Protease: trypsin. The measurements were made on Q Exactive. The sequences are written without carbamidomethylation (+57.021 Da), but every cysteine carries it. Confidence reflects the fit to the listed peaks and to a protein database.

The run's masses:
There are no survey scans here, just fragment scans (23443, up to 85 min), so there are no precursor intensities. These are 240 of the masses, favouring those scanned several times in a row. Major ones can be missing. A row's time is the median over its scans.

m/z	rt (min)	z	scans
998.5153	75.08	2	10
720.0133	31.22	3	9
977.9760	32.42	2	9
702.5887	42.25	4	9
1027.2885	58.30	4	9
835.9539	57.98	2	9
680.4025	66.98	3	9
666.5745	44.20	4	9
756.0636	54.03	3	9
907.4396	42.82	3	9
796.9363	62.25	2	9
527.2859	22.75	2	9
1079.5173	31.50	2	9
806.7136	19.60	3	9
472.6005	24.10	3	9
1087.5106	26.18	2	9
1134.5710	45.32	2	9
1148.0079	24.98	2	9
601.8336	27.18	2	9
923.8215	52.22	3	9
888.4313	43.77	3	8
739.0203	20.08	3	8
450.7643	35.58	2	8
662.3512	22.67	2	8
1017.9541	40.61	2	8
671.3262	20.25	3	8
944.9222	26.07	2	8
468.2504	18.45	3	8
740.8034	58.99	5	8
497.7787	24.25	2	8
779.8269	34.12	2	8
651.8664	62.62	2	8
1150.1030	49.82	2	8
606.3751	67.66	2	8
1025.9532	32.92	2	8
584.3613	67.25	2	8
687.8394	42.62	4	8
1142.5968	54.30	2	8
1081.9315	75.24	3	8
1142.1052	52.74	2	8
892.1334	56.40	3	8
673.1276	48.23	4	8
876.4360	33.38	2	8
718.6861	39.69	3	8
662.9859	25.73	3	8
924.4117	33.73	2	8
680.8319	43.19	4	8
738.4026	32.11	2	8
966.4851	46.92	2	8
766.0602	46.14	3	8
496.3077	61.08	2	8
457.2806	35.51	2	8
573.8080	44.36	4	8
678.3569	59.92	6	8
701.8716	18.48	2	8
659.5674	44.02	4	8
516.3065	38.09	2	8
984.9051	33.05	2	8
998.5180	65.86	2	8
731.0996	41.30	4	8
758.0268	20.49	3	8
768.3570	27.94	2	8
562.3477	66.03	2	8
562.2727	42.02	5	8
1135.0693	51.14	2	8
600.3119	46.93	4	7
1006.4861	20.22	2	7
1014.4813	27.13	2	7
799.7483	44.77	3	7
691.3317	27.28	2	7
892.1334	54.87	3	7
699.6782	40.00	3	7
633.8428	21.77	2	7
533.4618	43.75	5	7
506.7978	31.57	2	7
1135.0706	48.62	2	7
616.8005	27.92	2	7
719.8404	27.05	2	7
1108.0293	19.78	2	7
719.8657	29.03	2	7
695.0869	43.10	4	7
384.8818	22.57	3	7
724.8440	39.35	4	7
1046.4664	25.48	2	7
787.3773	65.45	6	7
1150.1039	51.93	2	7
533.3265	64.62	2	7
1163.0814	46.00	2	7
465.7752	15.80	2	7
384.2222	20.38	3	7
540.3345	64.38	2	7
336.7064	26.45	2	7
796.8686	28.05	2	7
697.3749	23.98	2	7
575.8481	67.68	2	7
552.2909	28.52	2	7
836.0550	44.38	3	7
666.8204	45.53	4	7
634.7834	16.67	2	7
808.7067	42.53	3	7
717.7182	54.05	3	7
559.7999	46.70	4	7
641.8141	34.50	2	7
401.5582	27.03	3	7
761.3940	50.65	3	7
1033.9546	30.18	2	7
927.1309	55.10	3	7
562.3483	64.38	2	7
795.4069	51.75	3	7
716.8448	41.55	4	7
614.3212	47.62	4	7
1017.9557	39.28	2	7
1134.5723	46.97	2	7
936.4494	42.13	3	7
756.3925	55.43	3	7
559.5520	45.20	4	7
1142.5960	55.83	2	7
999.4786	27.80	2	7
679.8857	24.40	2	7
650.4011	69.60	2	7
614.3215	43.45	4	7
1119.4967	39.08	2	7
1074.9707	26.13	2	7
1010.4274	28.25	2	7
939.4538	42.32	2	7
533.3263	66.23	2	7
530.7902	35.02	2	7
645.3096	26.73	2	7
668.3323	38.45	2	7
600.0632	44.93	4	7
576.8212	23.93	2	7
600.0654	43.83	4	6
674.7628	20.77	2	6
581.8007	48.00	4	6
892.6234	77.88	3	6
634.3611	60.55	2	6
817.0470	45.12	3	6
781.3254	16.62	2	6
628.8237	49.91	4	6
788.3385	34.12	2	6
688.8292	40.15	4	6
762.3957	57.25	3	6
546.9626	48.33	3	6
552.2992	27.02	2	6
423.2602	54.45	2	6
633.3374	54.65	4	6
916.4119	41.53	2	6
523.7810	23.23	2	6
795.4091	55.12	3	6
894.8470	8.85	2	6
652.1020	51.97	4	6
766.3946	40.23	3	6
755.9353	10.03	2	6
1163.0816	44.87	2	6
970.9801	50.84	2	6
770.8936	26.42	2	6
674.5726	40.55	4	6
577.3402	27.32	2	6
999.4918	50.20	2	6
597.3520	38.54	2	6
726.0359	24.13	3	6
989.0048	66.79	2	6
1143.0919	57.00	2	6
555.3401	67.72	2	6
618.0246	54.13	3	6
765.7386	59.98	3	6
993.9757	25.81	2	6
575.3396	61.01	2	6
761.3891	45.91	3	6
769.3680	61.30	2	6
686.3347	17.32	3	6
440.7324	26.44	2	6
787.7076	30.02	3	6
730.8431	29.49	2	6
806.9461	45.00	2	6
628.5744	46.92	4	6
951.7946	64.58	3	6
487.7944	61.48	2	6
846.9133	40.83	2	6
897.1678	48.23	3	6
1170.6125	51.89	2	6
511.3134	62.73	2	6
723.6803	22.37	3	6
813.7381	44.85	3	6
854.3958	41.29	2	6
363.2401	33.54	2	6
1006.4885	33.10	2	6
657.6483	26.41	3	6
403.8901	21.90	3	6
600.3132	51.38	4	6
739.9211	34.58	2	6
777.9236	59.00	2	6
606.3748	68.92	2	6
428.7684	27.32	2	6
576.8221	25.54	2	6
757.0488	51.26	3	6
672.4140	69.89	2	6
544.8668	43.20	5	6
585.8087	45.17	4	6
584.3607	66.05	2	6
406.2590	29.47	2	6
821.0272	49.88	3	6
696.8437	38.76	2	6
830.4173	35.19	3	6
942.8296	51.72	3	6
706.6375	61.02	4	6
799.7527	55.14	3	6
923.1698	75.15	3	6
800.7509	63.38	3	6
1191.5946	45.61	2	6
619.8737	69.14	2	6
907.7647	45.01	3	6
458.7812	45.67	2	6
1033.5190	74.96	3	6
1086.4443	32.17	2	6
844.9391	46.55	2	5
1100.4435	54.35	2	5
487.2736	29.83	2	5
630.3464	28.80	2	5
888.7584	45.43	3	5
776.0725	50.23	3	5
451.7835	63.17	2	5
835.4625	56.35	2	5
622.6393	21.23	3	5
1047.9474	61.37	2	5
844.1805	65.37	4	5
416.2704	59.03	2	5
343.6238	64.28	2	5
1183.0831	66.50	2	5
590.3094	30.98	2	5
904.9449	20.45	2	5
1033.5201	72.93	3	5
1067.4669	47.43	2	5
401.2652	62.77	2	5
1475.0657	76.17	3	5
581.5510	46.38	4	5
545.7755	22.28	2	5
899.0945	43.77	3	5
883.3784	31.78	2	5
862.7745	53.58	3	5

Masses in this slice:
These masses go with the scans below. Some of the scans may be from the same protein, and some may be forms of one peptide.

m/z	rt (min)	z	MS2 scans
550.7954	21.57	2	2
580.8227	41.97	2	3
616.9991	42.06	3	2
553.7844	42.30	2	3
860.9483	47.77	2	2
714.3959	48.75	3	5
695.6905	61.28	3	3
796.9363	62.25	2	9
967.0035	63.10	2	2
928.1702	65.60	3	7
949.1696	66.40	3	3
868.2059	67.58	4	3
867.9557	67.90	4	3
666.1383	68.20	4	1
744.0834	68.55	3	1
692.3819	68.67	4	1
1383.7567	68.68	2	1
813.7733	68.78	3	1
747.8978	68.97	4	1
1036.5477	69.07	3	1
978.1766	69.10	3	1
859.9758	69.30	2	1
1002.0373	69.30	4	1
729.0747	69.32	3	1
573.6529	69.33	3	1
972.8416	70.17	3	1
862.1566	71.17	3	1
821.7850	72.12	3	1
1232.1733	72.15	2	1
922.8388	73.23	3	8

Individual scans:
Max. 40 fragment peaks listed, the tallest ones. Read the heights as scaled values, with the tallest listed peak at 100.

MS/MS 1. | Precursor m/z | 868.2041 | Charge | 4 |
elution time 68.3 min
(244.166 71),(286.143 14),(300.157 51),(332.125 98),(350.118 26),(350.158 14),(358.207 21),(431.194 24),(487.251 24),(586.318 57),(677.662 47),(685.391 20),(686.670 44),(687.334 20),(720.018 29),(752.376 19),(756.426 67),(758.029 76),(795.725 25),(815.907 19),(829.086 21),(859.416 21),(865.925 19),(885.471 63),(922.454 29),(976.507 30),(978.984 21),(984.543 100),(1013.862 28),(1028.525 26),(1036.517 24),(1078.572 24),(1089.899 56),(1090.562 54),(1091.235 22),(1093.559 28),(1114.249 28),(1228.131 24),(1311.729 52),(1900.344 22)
Proposed sequence: MAEVLN(deam)GIRPTLSYGDFGHVDLVVEAVVENPK
ID confidence: 60%
Other candidates: MAEVLNGIRPTLSYGDFGHVDLVVEAVVENPK at M+1 (prob. 10%)
The extra dalton could be deamidation or an isotope peak.
Assignments (best match):
- 984.543: y9
- 332.125: b3
- 244.166: y2
- 756.426: y7
- 885.471: y8
- 586.318: y5
- 1089.899: y30^3
- 1311.729: y12
- 300.157: AEV internal
- 1013.862: y28^3
- 487.251: y4
- 431.194: b4
- 358.207: y3
- 829.086: y23^3
- 687.334: b19^3
- 685.391: y6

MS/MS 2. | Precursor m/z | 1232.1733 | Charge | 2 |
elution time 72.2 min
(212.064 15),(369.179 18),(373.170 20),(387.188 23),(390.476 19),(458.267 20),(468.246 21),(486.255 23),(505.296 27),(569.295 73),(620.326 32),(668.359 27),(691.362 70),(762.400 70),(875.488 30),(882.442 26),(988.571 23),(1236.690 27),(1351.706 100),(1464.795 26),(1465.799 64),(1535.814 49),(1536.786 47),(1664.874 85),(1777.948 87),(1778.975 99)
Proposed sequence: LGSEVTVLEALDTFLLAADTAVSK
ID confidence: 99%
Assignments:
- 1351.706: y13
- 1777.948: y17
- 1664.874: y16
- 569.295: b6-H2O
- 762.400: y8
- 691.362: y7
- 1535.814: y15
- 620.326: y6
- 875.488: y9
- 1236.690: y12
- 668.359: b7-H2O
- 505.296: y5
- 1464.795: y14
- 387.188: b4
- 988.571: y10
- 486.255: b5
- 468.246: b5-H2O
- 373.170: GSEV internal
- 369.179: b4-H2O

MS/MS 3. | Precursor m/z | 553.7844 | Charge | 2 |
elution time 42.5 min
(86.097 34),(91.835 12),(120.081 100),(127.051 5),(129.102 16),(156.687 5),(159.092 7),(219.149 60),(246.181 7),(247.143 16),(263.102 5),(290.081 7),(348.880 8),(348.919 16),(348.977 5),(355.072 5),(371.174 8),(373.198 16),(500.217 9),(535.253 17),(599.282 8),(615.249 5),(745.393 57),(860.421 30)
Proposed sequence: VFDPLCEVK
ID confidence: 99%
Assignments:
- 120.081: Imm-F
- 219.149: a2
- 745.393: y6
- 86.097: Imm-L/I
- 860.421: y7
- 535.253: y4
- 247.143: b2
- 129.102: y1-H2O
- 373.198: y6^2
- 500.217: PLCE internal
- 371.174: PLC internal
- 599.282: PLCEV internal
- 290.081: CE internal
- 246.181: y2
- 263.102: FD internal

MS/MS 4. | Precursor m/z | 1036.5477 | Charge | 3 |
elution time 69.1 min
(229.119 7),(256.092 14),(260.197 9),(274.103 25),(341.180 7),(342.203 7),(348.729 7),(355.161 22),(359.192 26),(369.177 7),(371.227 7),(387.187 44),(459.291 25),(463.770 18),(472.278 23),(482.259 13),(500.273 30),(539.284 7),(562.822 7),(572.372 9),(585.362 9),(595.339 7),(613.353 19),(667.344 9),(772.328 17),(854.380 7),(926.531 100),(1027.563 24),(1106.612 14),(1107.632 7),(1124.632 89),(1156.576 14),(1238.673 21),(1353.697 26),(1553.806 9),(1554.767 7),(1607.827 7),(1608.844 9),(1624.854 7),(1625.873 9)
Proposed sequence: GTDILLGGNWEVEVASLDNPTPEQIAQIK
ID confidence: 99%
Assignments:
- 926.531: y8
- 1124.632: y10
- 387.187: b4
- 500.273: b5
- 359.192: a4
- 1353.697: y12
- 274.103: b3
- 459.291: y4
- 1027.563: y9
- 472.278: a5
- 355.161: PEQ internal
- 1238.673: y11
- 613.353: b6
- 463.770: y8^2
- 1156.576: b11
- 1106.612: y10-H2O
- 256.092: b3-H2O
- 482.259: b5-H2O
- 1553.806: y14
- 667.344: PEQIAQ internal
- 585.362: a6
- 260.197: y2
- 572.372: y5
- 1624.854: y15
- 1554.767: b15
- 562.822: y10^2
- 229.119: DI internal
- 342.203: y6-NH3^2
- 1607.827: y15-NH3
- 371.227: y3-NH3
- 595.339: b6-H2O
- 539.284: PEQIA internal
- 369.177: b4-H2O

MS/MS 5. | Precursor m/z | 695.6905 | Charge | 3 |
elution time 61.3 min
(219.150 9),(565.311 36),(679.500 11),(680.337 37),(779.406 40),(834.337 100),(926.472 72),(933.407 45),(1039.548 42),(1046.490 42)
Proposed sequence: FRDEGNDVLLFVDNIYR
ID confidence: 90%
Assignments:
- 834.337: b7
- 926.472: y7
- 933.407: b8
- 1039.548: y8
- 1046.490: b9
- 779.406: y6
- 680.337: y5
- 565.311: y4

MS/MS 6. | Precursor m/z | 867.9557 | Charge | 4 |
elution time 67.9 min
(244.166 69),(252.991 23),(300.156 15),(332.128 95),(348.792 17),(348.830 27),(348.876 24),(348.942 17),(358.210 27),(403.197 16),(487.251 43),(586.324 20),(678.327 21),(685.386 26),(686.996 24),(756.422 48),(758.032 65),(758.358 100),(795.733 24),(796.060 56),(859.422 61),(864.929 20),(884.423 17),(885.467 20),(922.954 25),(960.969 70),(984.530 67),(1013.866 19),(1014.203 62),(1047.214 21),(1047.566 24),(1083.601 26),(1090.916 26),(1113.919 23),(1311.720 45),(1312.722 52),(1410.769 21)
Proposed sequence: MAEVLNGIRPTLSYGDFGHVDLVVEAVVENPK
ID confidence: 90%
Assignments:
- 758.358: b21^3
- 332.128: b3
- 244.166: y2
- 984.530: b9
- 859.422: b16^2
- 796.060: b22^3
- 1312.722: y12+i
- 756.422: y7
- 1311.720: y12
- 487.251: y4
- 358.210: y3
- 685.386: y6
- 1083.601: y10
- 686.996: b19^3
- 1410.769: y13
- 586.324: y5
- 885.467: y8
- 300.156: AEV internal

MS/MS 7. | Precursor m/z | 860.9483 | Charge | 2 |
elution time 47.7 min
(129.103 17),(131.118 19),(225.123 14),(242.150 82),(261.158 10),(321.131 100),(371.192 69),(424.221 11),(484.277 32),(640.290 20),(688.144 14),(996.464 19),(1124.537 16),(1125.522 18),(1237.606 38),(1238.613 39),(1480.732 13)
Proposed sequence: LQELIQDLQSEYNK
ID confidence: 99%
Assignments:
- 242.150: b2
- 371.192: b3
- 1238.613: y10+i
- 1237.606: y10
- 484.277: b4
- 640.290: y5
- 996.464: y8
- 129.103: y1-H2O
- 225.123: b2-NH3
- 424.221: y3
- 261.158: y2

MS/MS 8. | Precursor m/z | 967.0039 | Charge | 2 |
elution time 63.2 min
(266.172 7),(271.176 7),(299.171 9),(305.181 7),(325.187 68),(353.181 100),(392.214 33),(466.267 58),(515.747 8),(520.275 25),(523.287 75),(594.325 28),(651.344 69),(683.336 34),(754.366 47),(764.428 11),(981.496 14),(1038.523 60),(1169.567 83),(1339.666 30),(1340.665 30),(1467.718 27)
Proposed sequence: (pyro)-QAAVLGAGIMGGGIAYQSASK
ID confidence: 99%
Assignments:
- 353.181: b4
- 1169.567: y12
- 523.287: b6
- 651.344: b8
- 325.187: a4
- 1038.523: y11
- 466.267: b5
- 754.366: y7
- 683.336: y6
- 392.214: y4
- 1340.665: y14+i
- 1339.666: y14
- 594.325: b7
- 1467.718: y16
- 520.275: y5
- 981.496: y10
- 764.428: b9
- 299.171: LGAG internal
- 305.181: y3

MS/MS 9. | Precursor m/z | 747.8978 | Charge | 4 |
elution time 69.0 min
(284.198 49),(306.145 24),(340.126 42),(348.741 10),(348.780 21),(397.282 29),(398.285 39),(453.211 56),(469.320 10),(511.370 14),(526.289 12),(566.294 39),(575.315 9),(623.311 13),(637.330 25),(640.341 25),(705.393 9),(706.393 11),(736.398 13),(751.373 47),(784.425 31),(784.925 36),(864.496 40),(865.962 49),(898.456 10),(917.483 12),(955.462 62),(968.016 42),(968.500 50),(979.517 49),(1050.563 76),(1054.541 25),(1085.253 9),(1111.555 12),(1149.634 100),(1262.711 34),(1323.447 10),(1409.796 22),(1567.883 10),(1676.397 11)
Proposed sequence: DSHLIGQFGVGFYSAFIVADKVEVFSR
ID confidence: 90%
Assignments:
- 1149.634: y10
- 1050.563: y9
- 955.462: b9
- 453.211: b4
- 865.962: y15^2
- 284.198: LIG internal
- 979.517: y8
- 751.373: b7
- 340.126: b3
- 968.016: y17^2
- 864.496: y7
- 566.294: b5
- 784.925: y14^2+i
- 1262.711: y11
- 784.425: y14^2
- 1054.541: b10
- 637.330: y5
- 306.145: SAF internal
- 1409.796: y12
- 623.311: b6
- 736.398: y6
- 1111.555: b11
- 898.456: b8
- 705.393: y12^2
- 575.315: y10^2

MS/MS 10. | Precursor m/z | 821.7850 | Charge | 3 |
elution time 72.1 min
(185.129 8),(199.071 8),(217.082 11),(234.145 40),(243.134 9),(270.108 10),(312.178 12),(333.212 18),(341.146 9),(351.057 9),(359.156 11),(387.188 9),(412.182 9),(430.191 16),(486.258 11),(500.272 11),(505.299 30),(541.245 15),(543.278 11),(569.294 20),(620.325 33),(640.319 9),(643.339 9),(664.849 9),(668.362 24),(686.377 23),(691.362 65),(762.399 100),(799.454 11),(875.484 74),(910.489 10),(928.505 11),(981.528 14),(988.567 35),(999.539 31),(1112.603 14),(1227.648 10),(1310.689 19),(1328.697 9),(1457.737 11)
Same neutral mass as scan 2, in a different charge state and at about the same time. The peaks in common include scan 2's b4, b5, y5, y6, y7, y8, y9 and y10.
Proposed sequence: LGSEVTVLEALDTFLLAADTAVSK
ID confidence: 99%
Assignments:
- 762.399: y8
- 875.484: y9
- 691.362: y7
- 234.145: y2
- 988.567: y10
- 620.325: y6
- 999.539: b10
- 505.299: y5
- 668.362: b7-H2O
- 686.377: b7
- 569.294: b6-H2O
- 1310.689: b13-H2O
- 333.212: y3
- 981.528: b10-H2O
- 928.505: b9
- 217.082: SE internal
- 799.454: b8
- 1457.737: b14-H2O
- 486.258: b5
- 359.156: AADT internal
- 1227.648: b12
- 910.489: b9-H2O
- 1328.697: b13
- 243.134: LE internal
- 387.188: b4
- 199.071: SE-H2O internal
- 185.129: AL internal

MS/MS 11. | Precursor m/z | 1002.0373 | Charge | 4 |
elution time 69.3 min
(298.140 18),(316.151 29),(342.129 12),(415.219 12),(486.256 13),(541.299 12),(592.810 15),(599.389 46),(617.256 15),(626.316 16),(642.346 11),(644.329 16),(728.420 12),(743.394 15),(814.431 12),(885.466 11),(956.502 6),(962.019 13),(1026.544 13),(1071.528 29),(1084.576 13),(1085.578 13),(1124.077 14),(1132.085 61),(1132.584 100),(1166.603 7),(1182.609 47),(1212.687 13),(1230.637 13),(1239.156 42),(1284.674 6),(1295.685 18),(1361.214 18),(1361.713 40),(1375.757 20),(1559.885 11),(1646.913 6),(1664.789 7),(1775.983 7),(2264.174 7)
Proposed sequence: VTDVASAVAAADLVMILTPDEFQSALYKNEIEPNIKK at M+1
ID confidence: 90%
Assignments:
- 1132.584: y19^2+i
- 1132.085: y19^2
- 1182.609: y20^2
- 599.389: y5
- 1239.156: y21^2
- 1361.713: y23^2+i
- 316.151: b3
- 1071.528: b12
- 1375.757: y11
- 1361.214: y23^2
- 1295.685: y22^2
- 298.140: b3-H2O
- 626.316: b7-H2O
- 644.329: b7
- 743.394: b8
- 617.256: PDEFQ internal
- 1230.637: y21-NH3^2
- 1212.687: y10
- 486.256: b5
- 415.219: b4
- 342.129: PDE internal
- 814.431: b9
- 885.466: b10
- 1559.885: y13
- 1166.603: b13-H2O
- 956.502: b11
- 1646.913: y14

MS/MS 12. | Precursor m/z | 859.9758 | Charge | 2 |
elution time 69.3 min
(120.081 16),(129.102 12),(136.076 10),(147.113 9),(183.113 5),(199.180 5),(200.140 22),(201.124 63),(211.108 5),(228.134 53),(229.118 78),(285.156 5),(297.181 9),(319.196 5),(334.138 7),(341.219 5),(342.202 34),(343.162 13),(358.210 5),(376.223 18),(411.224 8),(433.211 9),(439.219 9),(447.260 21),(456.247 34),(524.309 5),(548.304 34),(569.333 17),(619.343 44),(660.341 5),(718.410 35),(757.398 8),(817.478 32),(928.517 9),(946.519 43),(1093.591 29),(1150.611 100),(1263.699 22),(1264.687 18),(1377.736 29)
Proposed sequence: DLINLGFEVVATAGTAK
ID confidence: 99%
Assignments:
- 1150.611: y12
- 229.118: b2
- 201.124: a2
- 228.134: IN internal
- 619.343: y7
- 946.519: y10
- 718.410: y8
- 342.202: b3
- 456.247: b4
- 548.304: y6
- 817.478: y9
- 1377.736: y14
- 1093.591: y11
- 200.140: y2-H2O
- 1263.699: y13
- 447.260: y5
- 376.223: y4
- 569.333: b5
- 120.081: Imm-F
- 129.102: y1-H2O
- 928.517: y10-H2O
- 433.211: GFEV internal
- 439.219: b4-NH3
- 147.113: y1
- 334.138: GFE internal
- 319.196: y3
- 358.210: y4-H2O
- 341.219: LIN internal
- 285.156: NLG internal
- 211.108: b2-H2O

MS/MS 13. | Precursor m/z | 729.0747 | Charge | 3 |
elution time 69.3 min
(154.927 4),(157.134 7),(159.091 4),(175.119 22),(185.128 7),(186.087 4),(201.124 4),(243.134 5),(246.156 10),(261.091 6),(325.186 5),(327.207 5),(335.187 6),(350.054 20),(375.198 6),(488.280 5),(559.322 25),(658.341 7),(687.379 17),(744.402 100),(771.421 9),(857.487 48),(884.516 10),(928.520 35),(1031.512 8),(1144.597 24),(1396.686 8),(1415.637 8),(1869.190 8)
Proposed sequence: IKGITEEIMEIALGQALEAR
ID confidence: 99%
Assignments:
- 744.402: y7
- 857.487: y8
- 928.520: y9
- 559.322: y5
- 1144.597: b10
- 175.119: y1
- 687.379: y6
- 884.516: b8
- 246.156: y2
- 771.421: b7
- 185.128: IA internal
- 157.134: IA-CO internal
- 261.091: ME internal
- 375.198: y3
- 335.187: y6-H2O^2
- 488.280: y4
- 243.134: EI internal
- 186.087: GQ internal

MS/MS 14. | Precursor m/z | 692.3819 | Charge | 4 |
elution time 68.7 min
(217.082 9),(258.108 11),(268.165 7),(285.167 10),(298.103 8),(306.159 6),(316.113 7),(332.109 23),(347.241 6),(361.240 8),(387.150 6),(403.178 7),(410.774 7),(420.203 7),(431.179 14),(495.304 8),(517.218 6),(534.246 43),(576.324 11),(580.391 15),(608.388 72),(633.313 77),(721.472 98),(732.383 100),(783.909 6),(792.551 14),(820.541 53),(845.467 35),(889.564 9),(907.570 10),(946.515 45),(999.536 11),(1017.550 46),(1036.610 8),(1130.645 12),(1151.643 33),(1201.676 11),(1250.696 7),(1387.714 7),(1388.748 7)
Proposed sequence: AGRPLLIVSEDVEGEALATLVVNNMR
ID confidence: 99%
Assignments:
- 732.383: y6
- 721.472: b7
- 633.313: y5
- 608.388: b6
- 820.541: b8
- 1017.550: y9
- 946.515: y8
- 534.246: y4
- 845.467: y7
- 1151.643: b11
- 332.109: SED internal
- 580.391: a6
- 792.551: a8
- 431.179: VSED internal
- 1130.645: y10
- 1201.676: y11
- 576.324: b11^2
- 999.536: y9-H2O
- 258.108: GEA internal
- 907.570: b9
- 285.167: b3
- 889.564: b9-H2O
- 217.082: SE internal
- 361.240: b7^2
- 298.103: EGE-H2O internal
- 495.304: b5
- 1036.610: b10
- 420.203: y3
- 410.774: b8^2
- 403.178: y3-NH3
- 316.113: EGE internal
- 517.218: y4-NH3
- 306.159: y2
- 387.150: EGEA internal

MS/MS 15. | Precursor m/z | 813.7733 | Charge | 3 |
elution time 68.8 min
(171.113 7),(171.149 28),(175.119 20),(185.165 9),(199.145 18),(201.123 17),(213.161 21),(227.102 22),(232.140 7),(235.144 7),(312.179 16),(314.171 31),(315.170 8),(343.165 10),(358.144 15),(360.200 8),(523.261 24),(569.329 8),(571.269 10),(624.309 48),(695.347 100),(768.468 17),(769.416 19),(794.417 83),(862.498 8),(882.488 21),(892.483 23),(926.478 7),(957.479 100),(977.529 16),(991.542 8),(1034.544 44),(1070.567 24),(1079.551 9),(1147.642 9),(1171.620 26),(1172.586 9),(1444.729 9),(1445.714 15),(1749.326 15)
Proposed sequence: VVDIDGGLLLSGETLYVATYQGR
ID confidence: 99%
Assignments:
- 695.347: y6
- 957.479: y8
- 794.417: y7
- 624.309: y5
- 314.171: b3
- 171.149: a2
- 1171.620: y10
- 1070.567: y9
- 523.261: y4
- 892.483: y16^2
- 882.488: b9
- 175.119: y1
- 769.416: b8
- 199.145: b2
- 201.123: LS internal
- 360.200: y3
- 232.140: y2
- 171.113: GL internal

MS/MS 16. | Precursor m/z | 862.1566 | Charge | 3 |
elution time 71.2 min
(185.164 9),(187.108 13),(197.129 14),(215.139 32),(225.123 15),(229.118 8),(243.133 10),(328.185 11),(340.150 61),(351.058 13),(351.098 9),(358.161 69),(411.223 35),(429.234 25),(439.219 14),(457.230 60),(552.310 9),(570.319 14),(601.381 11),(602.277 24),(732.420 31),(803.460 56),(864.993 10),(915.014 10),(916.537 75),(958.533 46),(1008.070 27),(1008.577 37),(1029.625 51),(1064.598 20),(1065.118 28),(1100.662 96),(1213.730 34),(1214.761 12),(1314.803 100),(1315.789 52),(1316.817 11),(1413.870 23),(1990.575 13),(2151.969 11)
Proposed sequence: ELDVIVSTGEQVTIALLAMALNKR
ID confidence: 99%
Assignments:
- 1314.803: y12
- 1100.662: y10
- 916.537: y8
- 358.161: b3
- 340.150: b3-H2O
- 457.230: b4
- 803.460: y7
- 1029.625: y9
- 958.533: y18^2
- 1008.577: y19^2+i
- 1213.730: y11
- 215.139: a2
- 732.420: y6
- 1008.070: y19^2
- 429.234: a4
- 1413.870: y13
- 1064.598: y20^2
- 225.123: b2-H2O
- 439.219: b4-H2O
- 570.319: b5
- 187.108: VS internal
- 328.185: LDV internal
- 601.381: y5
- 915.014: y17^2
- 243.133: b2
- 552.310: b5-H2O
- 229.118: LD internal

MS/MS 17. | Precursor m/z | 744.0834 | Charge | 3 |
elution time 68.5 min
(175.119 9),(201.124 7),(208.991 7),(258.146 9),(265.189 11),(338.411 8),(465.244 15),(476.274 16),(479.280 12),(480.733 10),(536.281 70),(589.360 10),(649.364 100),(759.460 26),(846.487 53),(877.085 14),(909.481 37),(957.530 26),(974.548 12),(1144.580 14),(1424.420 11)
Proposed sequence: DLVHAIPYYAIQSGLLTVEK
ID confidence: 90%
Assignments:
- 649.364: b6
- 536.281: b5
- 846.487: y8
- 909.481: b8
- 957.530: y9-NH3
- 759.460: y7
- 476.274: y4
- 465.244: b4
- 974.548: y9
- 589.360: y5
- 258.146: y2-H2O
- 201.124: a2

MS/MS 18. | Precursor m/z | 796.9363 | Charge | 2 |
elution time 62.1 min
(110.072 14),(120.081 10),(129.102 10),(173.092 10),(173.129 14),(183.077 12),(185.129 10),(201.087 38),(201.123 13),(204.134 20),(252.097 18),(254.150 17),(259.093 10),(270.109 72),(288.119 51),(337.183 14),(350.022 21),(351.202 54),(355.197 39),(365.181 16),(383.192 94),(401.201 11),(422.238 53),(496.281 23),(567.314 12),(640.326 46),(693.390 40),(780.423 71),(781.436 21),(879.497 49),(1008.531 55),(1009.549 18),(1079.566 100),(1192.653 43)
Proposed sequence: EASILAEVSGTIAFGK
ID confidence: 99%
Assignments:
- 1079.566: y11
- 383.192: b4-H2O
- 270.109: b3-H2O
- 780.423: y8
- 1008.531: y10
- 351.202: y3
- 422.238: y4
- 288.119: b3
- 879.497: y9
- 1192.653: y12
- 693.390: y7
- 201.087: b2
- 496.281: b5-H2O
- 204.134: y2
- 173.129: SI-CO internal
- 201.123: SI internal
- 183.077: b2-H2O
- 567.314: b6-H2O
- 401.201: b4
- 129.102: y1-H2O
- 173.092: a2
- 120.081: Imm-F
- 185.129: LA internal

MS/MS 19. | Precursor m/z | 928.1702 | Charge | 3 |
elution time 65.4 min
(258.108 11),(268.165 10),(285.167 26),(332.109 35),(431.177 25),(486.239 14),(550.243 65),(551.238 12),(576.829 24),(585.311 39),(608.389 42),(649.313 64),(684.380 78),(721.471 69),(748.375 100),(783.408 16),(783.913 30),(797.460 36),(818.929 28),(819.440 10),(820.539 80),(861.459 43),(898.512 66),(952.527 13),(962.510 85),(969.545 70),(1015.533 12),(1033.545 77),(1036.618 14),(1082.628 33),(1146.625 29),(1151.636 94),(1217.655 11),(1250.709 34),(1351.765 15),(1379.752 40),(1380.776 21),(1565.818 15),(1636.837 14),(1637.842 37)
Compared with scan 14, this peptide measures about 15.99 Da heavier. Shared peaks include that scan's b3, b6, b7, b8, b10 and b11. Shifted by that mass: scan 14's y4 to 550.243, y5 to 649.313, y6 to 748.375, y7 to 861.459, y8 to 962.510.
Proposed sequence: AGRPLLIVSEDVEGEALATLVVNNM(ox)R
ID confidence: 99%
Assignments:
- 748.375: y6
- 1151.636: b11
- 962.510: y8
- 820.539: b8
- 684.380: y6-CH4SO
- 1033.545: y9
- 969.545: y9-CH4SO
- 721.471: b7
- 898.512: y8-CH4SO
- 550.243: y4
- 649.313: y5
- 861.459: y7
- 608.389: b6
- 1379.752: b13
- 585.311: y5-CH4SO
- 797.460: y7-CH4SO
- 332.109: SED internal
- 1250.709: b12
- 1082.628: y10-CH4SO
- 783.913: b15^2+i
- 1146.625: y10
- 818.929: b16^2
- 285.167: b3
- 431.177: VSED internal
- 783.408: b15^2
- 1351.765: a13
- 1565.818: b15
- 1636.837: b16
- 486.239: y4-CH4SO
- 1036.618: b10
- 1015.533: y9-H2O
- 258.108: GEA internal
- 1217.655: y11

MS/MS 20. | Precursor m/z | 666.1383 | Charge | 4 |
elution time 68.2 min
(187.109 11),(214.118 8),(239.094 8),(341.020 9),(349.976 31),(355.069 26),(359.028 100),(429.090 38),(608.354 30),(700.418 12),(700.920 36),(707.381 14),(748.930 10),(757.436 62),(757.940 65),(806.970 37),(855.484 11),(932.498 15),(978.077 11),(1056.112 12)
Proposed sequence: VSGGLHGVGVSVVNALSEELILTVRR
ID confidence: 90%
Assignments:
- 757.940: y13^2+i
- 757.436: y13^2
- 806.970: y14^2
- 608.354: y10^2
- 932.498: b11-H2O
- 707.381: b8
- 700.418: y12^2
- 1056.112: y20^2
- 187.109: b2
- 978.077: y18^2
- 748.930: y13-NH3^2
- 214.118: GVG internal

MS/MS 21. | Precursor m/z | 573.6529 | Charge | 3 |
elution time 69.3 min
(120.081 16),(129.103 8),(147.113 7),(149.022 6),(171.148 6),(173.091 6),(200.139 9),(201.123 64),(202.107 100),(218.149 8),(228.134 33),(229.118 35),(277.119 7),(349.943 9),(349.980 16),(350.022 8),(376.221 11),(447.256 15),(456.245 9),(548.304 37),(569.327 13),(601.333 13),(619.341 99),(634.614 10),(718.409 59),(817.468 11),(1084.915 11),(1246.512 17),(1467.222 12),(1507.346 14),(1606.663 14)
Same neutral mass as scan 12, at another charge and at about the same time. Shared peaks include scan 12's b4, b5, y1, y4, y5, y6, y7 and y8.
Proposed sequence: DLINLGFEVVATAGTAK
ID confidence: 99%
Assignments:
- 619.341: y7
- 201.123: a2
- 718.409: y8
- 548.304: y6
- 229.118: b2
- 228.134: IN internal
- 120.081: Imm-F
- 447.256: y5
- 569.327: b5
- 601.333: y7-H2O
- 376.221: y4
- 456.245: b4
- 200.139: y2-H2O
- 218.149: y2
- 129.103: y1-H2O
- 277.119: FE internal
- 147.113: y1
- 173.091: AT internal

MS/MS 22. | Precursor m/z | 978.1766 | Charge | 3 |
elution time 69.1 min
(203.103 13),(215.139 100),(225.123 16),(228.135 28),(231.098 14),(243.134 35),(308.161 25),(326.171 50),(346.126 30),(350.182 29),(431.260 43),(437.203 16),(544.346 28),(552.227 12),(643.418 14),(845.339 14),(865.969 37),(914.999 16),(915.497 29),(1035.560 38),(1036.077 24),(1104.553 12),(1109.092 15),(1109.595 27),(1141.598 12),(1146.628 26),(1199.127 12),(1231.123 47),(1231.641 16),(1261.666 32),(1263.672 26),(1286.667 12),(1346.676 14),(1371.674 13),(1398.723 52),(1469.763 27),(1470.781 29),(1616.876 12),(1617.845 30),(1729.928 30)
Proposed sequence: ELTEDQM(ox)LGAVLFAHDEFQVVINAVK
ID confidence: 90%
Assignments:
- 215.139: a2
- 1398.723: y12
- 326.171: b3-H2O
- 431.260: y4
- 1035.560: y19^2
- 243.134: b2
- 1261.666: y11
- 1729.928: y15
- 346.126: TED internal
- 915.497: y16^2+i
- 228.135: QV internal
- 544.346: y5
- 1109.595: y20^2+i
- 1469.763: y13
- 914.999: y16^2
- 225.123: b2-H2O
- 1109.092: y20^2
- 845.339: b7-H2O
- 643.418: y6
- 231.098: TE internal
- 203.103: TE-CO internal

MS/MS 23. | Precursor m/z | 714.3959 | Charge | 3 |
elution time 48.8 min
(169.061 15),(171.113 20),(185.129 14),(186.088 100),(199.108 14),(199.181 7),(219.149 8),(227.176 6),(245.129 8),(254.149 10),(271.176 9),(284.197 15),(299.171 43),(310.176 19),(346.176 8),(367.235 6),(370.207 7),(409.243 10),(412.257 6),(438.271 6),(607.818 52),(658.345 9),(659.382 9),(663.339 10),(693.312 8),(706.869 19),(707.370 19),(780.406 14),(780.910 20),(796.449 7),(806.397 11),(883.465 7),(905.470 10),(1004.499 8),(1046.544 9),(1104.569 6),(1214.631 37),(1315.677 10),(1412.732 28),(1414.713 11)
Proposed sequence: ANILAVFPTPAYSHHIVYK
ID confidence: 99%
Assignments:
- 186.088: b2
- 607.818: y10^2
- 299.171: b3
- 1214.631: y10
- 1412.732: y12
- 171.113: AV internal
- 780.910: y13^2+i
- 707.370: y12^2+i
- 706.869: y12^2
- 310.176: y2
- 284.197: LAV internal
- 169.061: b2-NH3
- 780.406: y13^2
- 199.108: PT internal
- 185.129: LA internal
- 409.243: y3
- 1315.677: y11
- 658.345: y11^2
- 271.176: a3
- 659.382: y5
- 1046.544: y8
- 693.312: PAYSHH internal
- 346.176: FPT internal
- 245.129: FP internal
- 796.449: y6
- 199.181: IL-CO internal
- 412.257: b4
- 227.176: IL internal

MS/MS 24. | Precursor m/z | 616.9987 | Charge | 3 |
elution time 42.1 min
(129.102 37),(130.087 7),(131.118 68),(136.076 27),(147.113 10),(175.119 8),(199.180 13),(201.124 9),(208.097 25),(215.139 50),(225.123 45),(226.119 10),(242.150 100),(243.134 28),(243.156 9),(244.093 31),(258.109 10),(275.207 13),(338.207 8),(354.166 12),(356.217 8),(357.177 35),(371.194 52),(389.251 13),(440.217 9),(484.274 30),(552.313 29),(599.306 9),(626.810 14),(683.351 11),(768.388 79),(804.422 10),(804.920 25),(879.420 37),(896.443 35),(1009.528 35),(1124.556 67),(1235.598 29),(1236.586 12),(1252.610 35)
Against scan 7, the neutral mass is about 128.09 Da heavier. The peaks in common include scan 7's b2, b3 and b4. Moved by the same mass: scan 7's y2 to 389.251 (y3 here), y3 to 552.313 (y4 here), y5 to 768.388 (y6 here), y8 to 1124.556 (y9 here).
Proposed sequence: LQELIQDLQSEYNKK
ID confidence: 99%
Assignments:
- 242.150: b2
- 768.388: y6
- 1124.556: y9
- 371.194: b3
- 215.139: EL-CO internal
- 225.123: b2-NH3
- 129.102: y1-H2O
- 879.420: y7-NH3
- 1009.528: y8
- 1252.610: y10
- 896.443: y7
- 357.177: IQD internal
- 244.093: QD internal
- 484.274: b4
- 1235.598: y10-NH3
- 552.313: y4
- 243.134: EL internal
- 136.076: Imm-Y
- 626.810: y10^2
- 275.207: y2
- 389.251: y3
- 354.166: b3-NH3
- 683.351: y11^2
- 258.109: QE internal
- 804.422: y13^2
- 147.113: y1
- 440.217: y7-NH3^2
- 338.207: ELI-H2O internal
- 356.217: ELI internal
- 130.087: y1-NH3

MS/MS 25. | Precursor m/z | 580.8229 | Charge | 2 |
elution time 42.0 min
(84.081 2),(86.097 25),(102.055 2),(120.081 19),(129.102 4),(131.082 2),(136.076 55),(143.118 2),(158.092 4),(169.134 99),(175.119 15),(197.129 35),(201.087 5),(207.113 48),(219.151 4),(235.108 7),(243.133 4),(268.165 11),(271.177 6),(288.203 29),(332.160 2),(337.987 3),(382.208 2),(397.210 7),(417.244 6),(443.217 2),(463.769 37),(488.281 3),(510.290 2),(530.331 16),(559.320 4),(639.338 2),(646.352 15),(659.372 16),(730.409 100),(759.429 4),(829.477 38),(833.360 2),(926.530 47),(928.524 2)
Proposed sequence: AYPVAELELR
ID confidence: 99%
Assignments:
- 730.409: y6
- 169.134: PV-CO internal
- 136.076: Imm-Y
- 207.113: a2
- 926.530: y8
- 829.477: y7
- 463.769: y8^2
- 197.129: PV internal
- 288.203: y2
- 86.097: Imm-L/I
- 530.331: y4
- 659.372: y5
- 175.119: y1
- 268.165: PVA internal
- 235.108: b2
- 397.210: PVAE internal
- 417.244: y3
- 271.177: y2-NH3
- 201.087: AE internal
- 158.092: y1-NH3
- 243.133: EL internal
- 639.338: PVAELE internal
- 102.055: Imm-E
- 510.290: PVAEL internal
- 332.160: b3

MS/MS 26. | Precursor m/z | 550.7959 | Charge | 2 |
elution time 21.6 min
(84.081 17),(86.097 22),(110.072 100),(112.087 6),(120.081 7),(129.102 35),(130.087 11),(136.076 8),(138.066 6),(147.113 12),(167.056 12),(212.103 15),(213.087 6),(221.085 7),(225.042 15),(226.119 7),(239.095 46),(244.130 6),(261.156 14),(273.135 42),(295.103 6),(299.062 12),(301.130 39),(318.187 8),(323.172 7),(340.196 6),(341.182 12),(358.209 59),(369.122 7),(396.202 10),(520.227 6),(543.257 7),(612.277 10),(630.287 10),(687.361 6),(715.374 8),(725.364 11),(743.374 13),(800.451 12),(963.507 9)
Proposed sequence: HYLESLPNK
ID confidence: 99%
Assignments:
- 110.072: Imm-H
- 358.209: y3
- 273.135: a2
- 301.130: b2
- 129.102: y1-H2O
- 86.097: Imm-L/I
- 84.081: Imm-K-NH3
- 212.103: PN internal
- 261.156: y2
- 743.374: b6
- 341.182: y3-NH3
- 800.451: y7
- 147.113: y1
- 725.364: b6-H2O
- 130.087: y1-NH3
- 630.287: b5
- 612.277: b5-H2O
- 396.202: b3-H2O
- 963.507: y8
- 715.374: a6
- 136.076: Imm-Y
- 543.257: b4
- 340.196: y3-H2O
- 244.130: y2-NH3
- 687.361: y6

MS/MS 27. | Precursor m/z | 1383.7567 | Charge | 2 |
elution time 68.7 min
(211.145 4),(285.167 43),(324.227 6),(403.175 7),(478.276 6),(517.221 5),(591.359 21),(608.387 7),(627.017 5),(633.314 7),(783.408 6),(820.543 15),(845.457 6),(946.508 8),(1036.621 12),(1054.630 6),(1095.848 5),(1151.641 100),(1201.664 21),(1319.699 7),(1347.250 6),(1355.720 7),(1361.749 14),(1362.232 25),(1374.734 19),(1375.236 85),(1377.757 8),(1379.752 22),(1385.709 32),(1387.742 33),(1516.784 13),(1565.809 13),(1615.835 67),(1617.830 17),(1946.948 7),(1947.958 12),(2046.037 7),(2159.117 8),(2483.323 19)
The same neutral mass as scan 14, in a different charge state and at about the same time. Recurring here: scan 14's b6, b8, b10, b11, y5, y7, y8 and y11.
Proposed sequence: AGRPLLIVSEDVEGEALATLVVNNMR
ID confidence: 99%
Assignments:
- 1151.641: b11
- 1375.236: prec-NH3^2
- 1615.835: y15
- 285.167: b3
- 1387.742: y13
- 1379.752: b13
- 1201.664: y11
- 591.359: b6-NH3
- 1374.734: prec-H2O^2
- 820.543: b8
- 1361.749: b13-H2O
- 1565.809: b15
- 1516.784: y14
- 1947.958: y18+i
- 1036.621: b10
- 946.508: y8
- 2159.117: y20
- 2046.037: y19
- 1946.948: y18
- 633.314: y5
- 1319.699: y24^2
- 608.387: b6
- 403.175: y3-NH3
- 783.408: b15^2
- 324.227: PLL internal
- 845.457: y7
- 478.276: b5-NH3
- 517.221: y4-NH3
- 211.145: PL internal

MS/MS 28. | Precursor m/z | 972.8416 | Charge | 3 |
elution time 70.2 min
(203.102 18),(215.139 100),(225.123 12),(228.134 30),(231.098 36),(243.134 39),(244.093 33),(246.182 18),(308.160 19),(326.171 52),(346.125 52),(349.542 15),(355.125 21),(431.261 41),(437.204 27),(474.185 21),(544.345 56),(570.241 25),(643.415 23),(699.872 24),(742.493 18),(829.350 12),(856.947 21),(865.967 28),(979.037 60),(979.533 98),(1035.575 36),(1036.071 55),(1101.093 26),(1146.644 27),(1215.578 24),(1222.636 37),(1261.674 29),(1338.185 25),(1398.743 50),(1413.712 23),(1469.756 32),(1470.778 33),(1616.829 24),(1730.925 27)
Compared with scan 22, this peptide measures about 16.01 Da lighter. The peaks in common include scan 22's b2, y4, y5, y6, y11, y12, y13 and y19^2. Shifted by that mass, divided by the ion's charge: scan 22's y20^2 to 1101.093.
Proposed sequence: ELTEDQMLGAVLFAHDEFQVVINAVK
ID confidence: 99%
Assignments:
- 215.139: a2
- 979.533: y18^2+i
- 979.037: y18^2
- 544.345: y5
- 1036.071: y19^2+i
- 326.171: b3-H2O
- 346.125: TED internal
- 1398.743: y12
- 431.261: y4
- 243.134: b2
- 1222.636: y22^2
- 1035.575: y19^2
- 231.098: TE internal
- 244.093: DQ internal
- 1469.756: y13
- 228.134: QV internal
- 1261.674: y11
- 1146.644: y10
- 1101.093: y20^2
- 570.241: b5-H2O
- 699.872: y12^2
- 1616.829: y14
- 643.415: y6
- 856.947: y15-NH3^2
- 474.185: TEDQ internal
- 203.102: TE-CO internal
- 742.493: y7
- 246.182: y2
- 829.350: b7-H2O
- 225.123: b2-H2O

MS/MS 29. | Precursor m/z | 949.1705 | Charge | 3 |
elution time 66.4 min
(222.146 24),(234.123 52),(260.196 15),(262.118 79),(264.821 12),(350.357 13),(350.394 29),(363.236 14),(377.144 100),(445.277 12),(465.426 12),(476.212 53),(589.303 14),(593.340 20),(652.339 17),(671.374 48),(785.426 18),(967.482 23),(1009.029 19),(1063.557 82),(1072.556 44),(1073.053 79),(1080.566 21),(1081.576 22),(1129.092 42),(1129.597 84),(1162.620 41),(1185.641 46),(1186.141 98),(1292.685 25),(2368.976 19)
Proposed sequence: NFDVLIEEAGLADRGTFVINPEGQIK
ID confidence: 90%
Assignments:
- 377.144: b3
- 1186.141: y22^2+i
- 1129.597: y21^2+i
- 1063.557: y20-H2O^2
- 262.118: b2
- 1073.053: y20^2+i
- 476.212: b4
- 234.123: a2
- 671.374: y6
- 1185.641: y22^2
- 1072.556: y20^2
- 1129.092: y21^2
- 1292.685: y24^2
- 785.426: y7
- 260.196: y2
- 589.303: b5
- 445.277: y4

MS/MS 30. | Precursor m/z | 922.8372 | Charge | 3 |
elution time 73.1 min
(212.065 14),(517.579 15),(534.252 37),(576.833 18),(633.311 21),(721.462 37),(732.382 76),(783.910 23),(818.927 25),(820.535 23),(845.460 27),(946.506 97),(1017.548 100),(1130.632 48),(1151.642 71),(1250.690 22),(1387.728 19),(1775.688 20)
The same neutral mass as scan 14, in a different charge state, but 4 min later. Shared peaks include scan 14's b8, b11, y5, y6, y7, y8, y9 and y10.
Proposed sequence: AGRPLLIVSEDVEGEALATLVVNNMR
ID confidence: 90%
Assignments:
- 1017.548: y9
- 946.506: y8
- 732.382: y6
- 1151.642: b11
- 1130.632: y10
- 721.462: b7
- 845.460: y7
- 818.927: b16^2
- 820.535: b8
- 1250.690: b12
- 633.311: y5
- 1387.728: y13

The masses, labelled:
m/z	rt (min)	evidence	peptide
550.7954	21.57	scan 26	HYLESLPNK
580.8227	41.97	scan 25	AYPVAELELR
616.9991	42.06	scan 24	LQELIQDLQSEYNKK
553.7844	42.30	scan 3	VFDPLCEVK
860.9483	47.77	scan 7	LQELIQDLQSEYNK
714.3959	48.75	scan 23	ANILAVFPTPAYSHHIVYK
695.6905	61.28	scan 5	FRDEGNDVLLFVDNIYR
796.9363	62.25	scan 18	EASILAEVSGTIAFGK
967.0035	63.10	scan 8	(pyro)-QAAVLGAGIMGGGIAYQSASK
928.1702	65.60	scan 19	AGRPLLIVSEDVEGEALATLVVNNM(ox)R
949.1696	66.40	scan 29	NFDVLIEEAGLADRGTFVINPEGQIK
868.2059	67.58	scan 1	MAEVLN(deam)GIRPTLSYGDFGHVDLVVEAVVENPK (uncertain)
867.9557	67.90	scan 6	MAEVLNGIRPTLSYGDFGHVDLVVEAVVENPK
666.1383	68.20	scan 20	VSGGLHGVGVSVVNALSEELILTVRR
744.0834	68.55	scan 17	DLVHAIPYYAIQSGLLTVEK
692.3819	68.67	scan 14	AGRPLLIVSEDVEGEALATLVVNNMR
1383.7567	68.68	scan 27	AGRPLLIVSEDVEGEALATLVVNNMR
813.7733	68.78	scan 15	VVDIDGGLLLSGETLYVATYQGR
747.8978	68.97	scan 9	DSHLIGQFGVGFYSAFIVADKVEVFSR
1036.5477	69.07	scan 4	GTDILLGGNWEVEVASLDNPTPEQIAQIK
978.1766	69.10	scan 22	ELTEDQM(ox)LGAVLFAHDEFQVVINAVK
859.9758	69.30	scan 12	DLINLGFEVVATAGTAK
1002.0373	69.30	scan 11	VTDVASAVAAADLVMILTPDEFQSALYKNEIEPNIKK at M+1
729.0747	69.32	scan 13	IKGITEEIMEIALGQALEAR
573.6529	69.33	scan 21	DLINLGFEVVATAGTAK
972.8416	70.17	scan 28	ELTEDQMLGAVLFAHDEFQVVINAVK
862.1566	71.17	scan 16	ELDVIVSTGEQVTIALLAMALNKR
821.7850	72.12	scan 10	LGSEVTVLEALDTFLLAADTAVSK
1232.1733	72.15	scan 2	LGSEVTVLEALDTFLLAADTAVSK
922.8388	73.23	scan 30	AGRPLLIVSEDVEGEALATLVVNNMR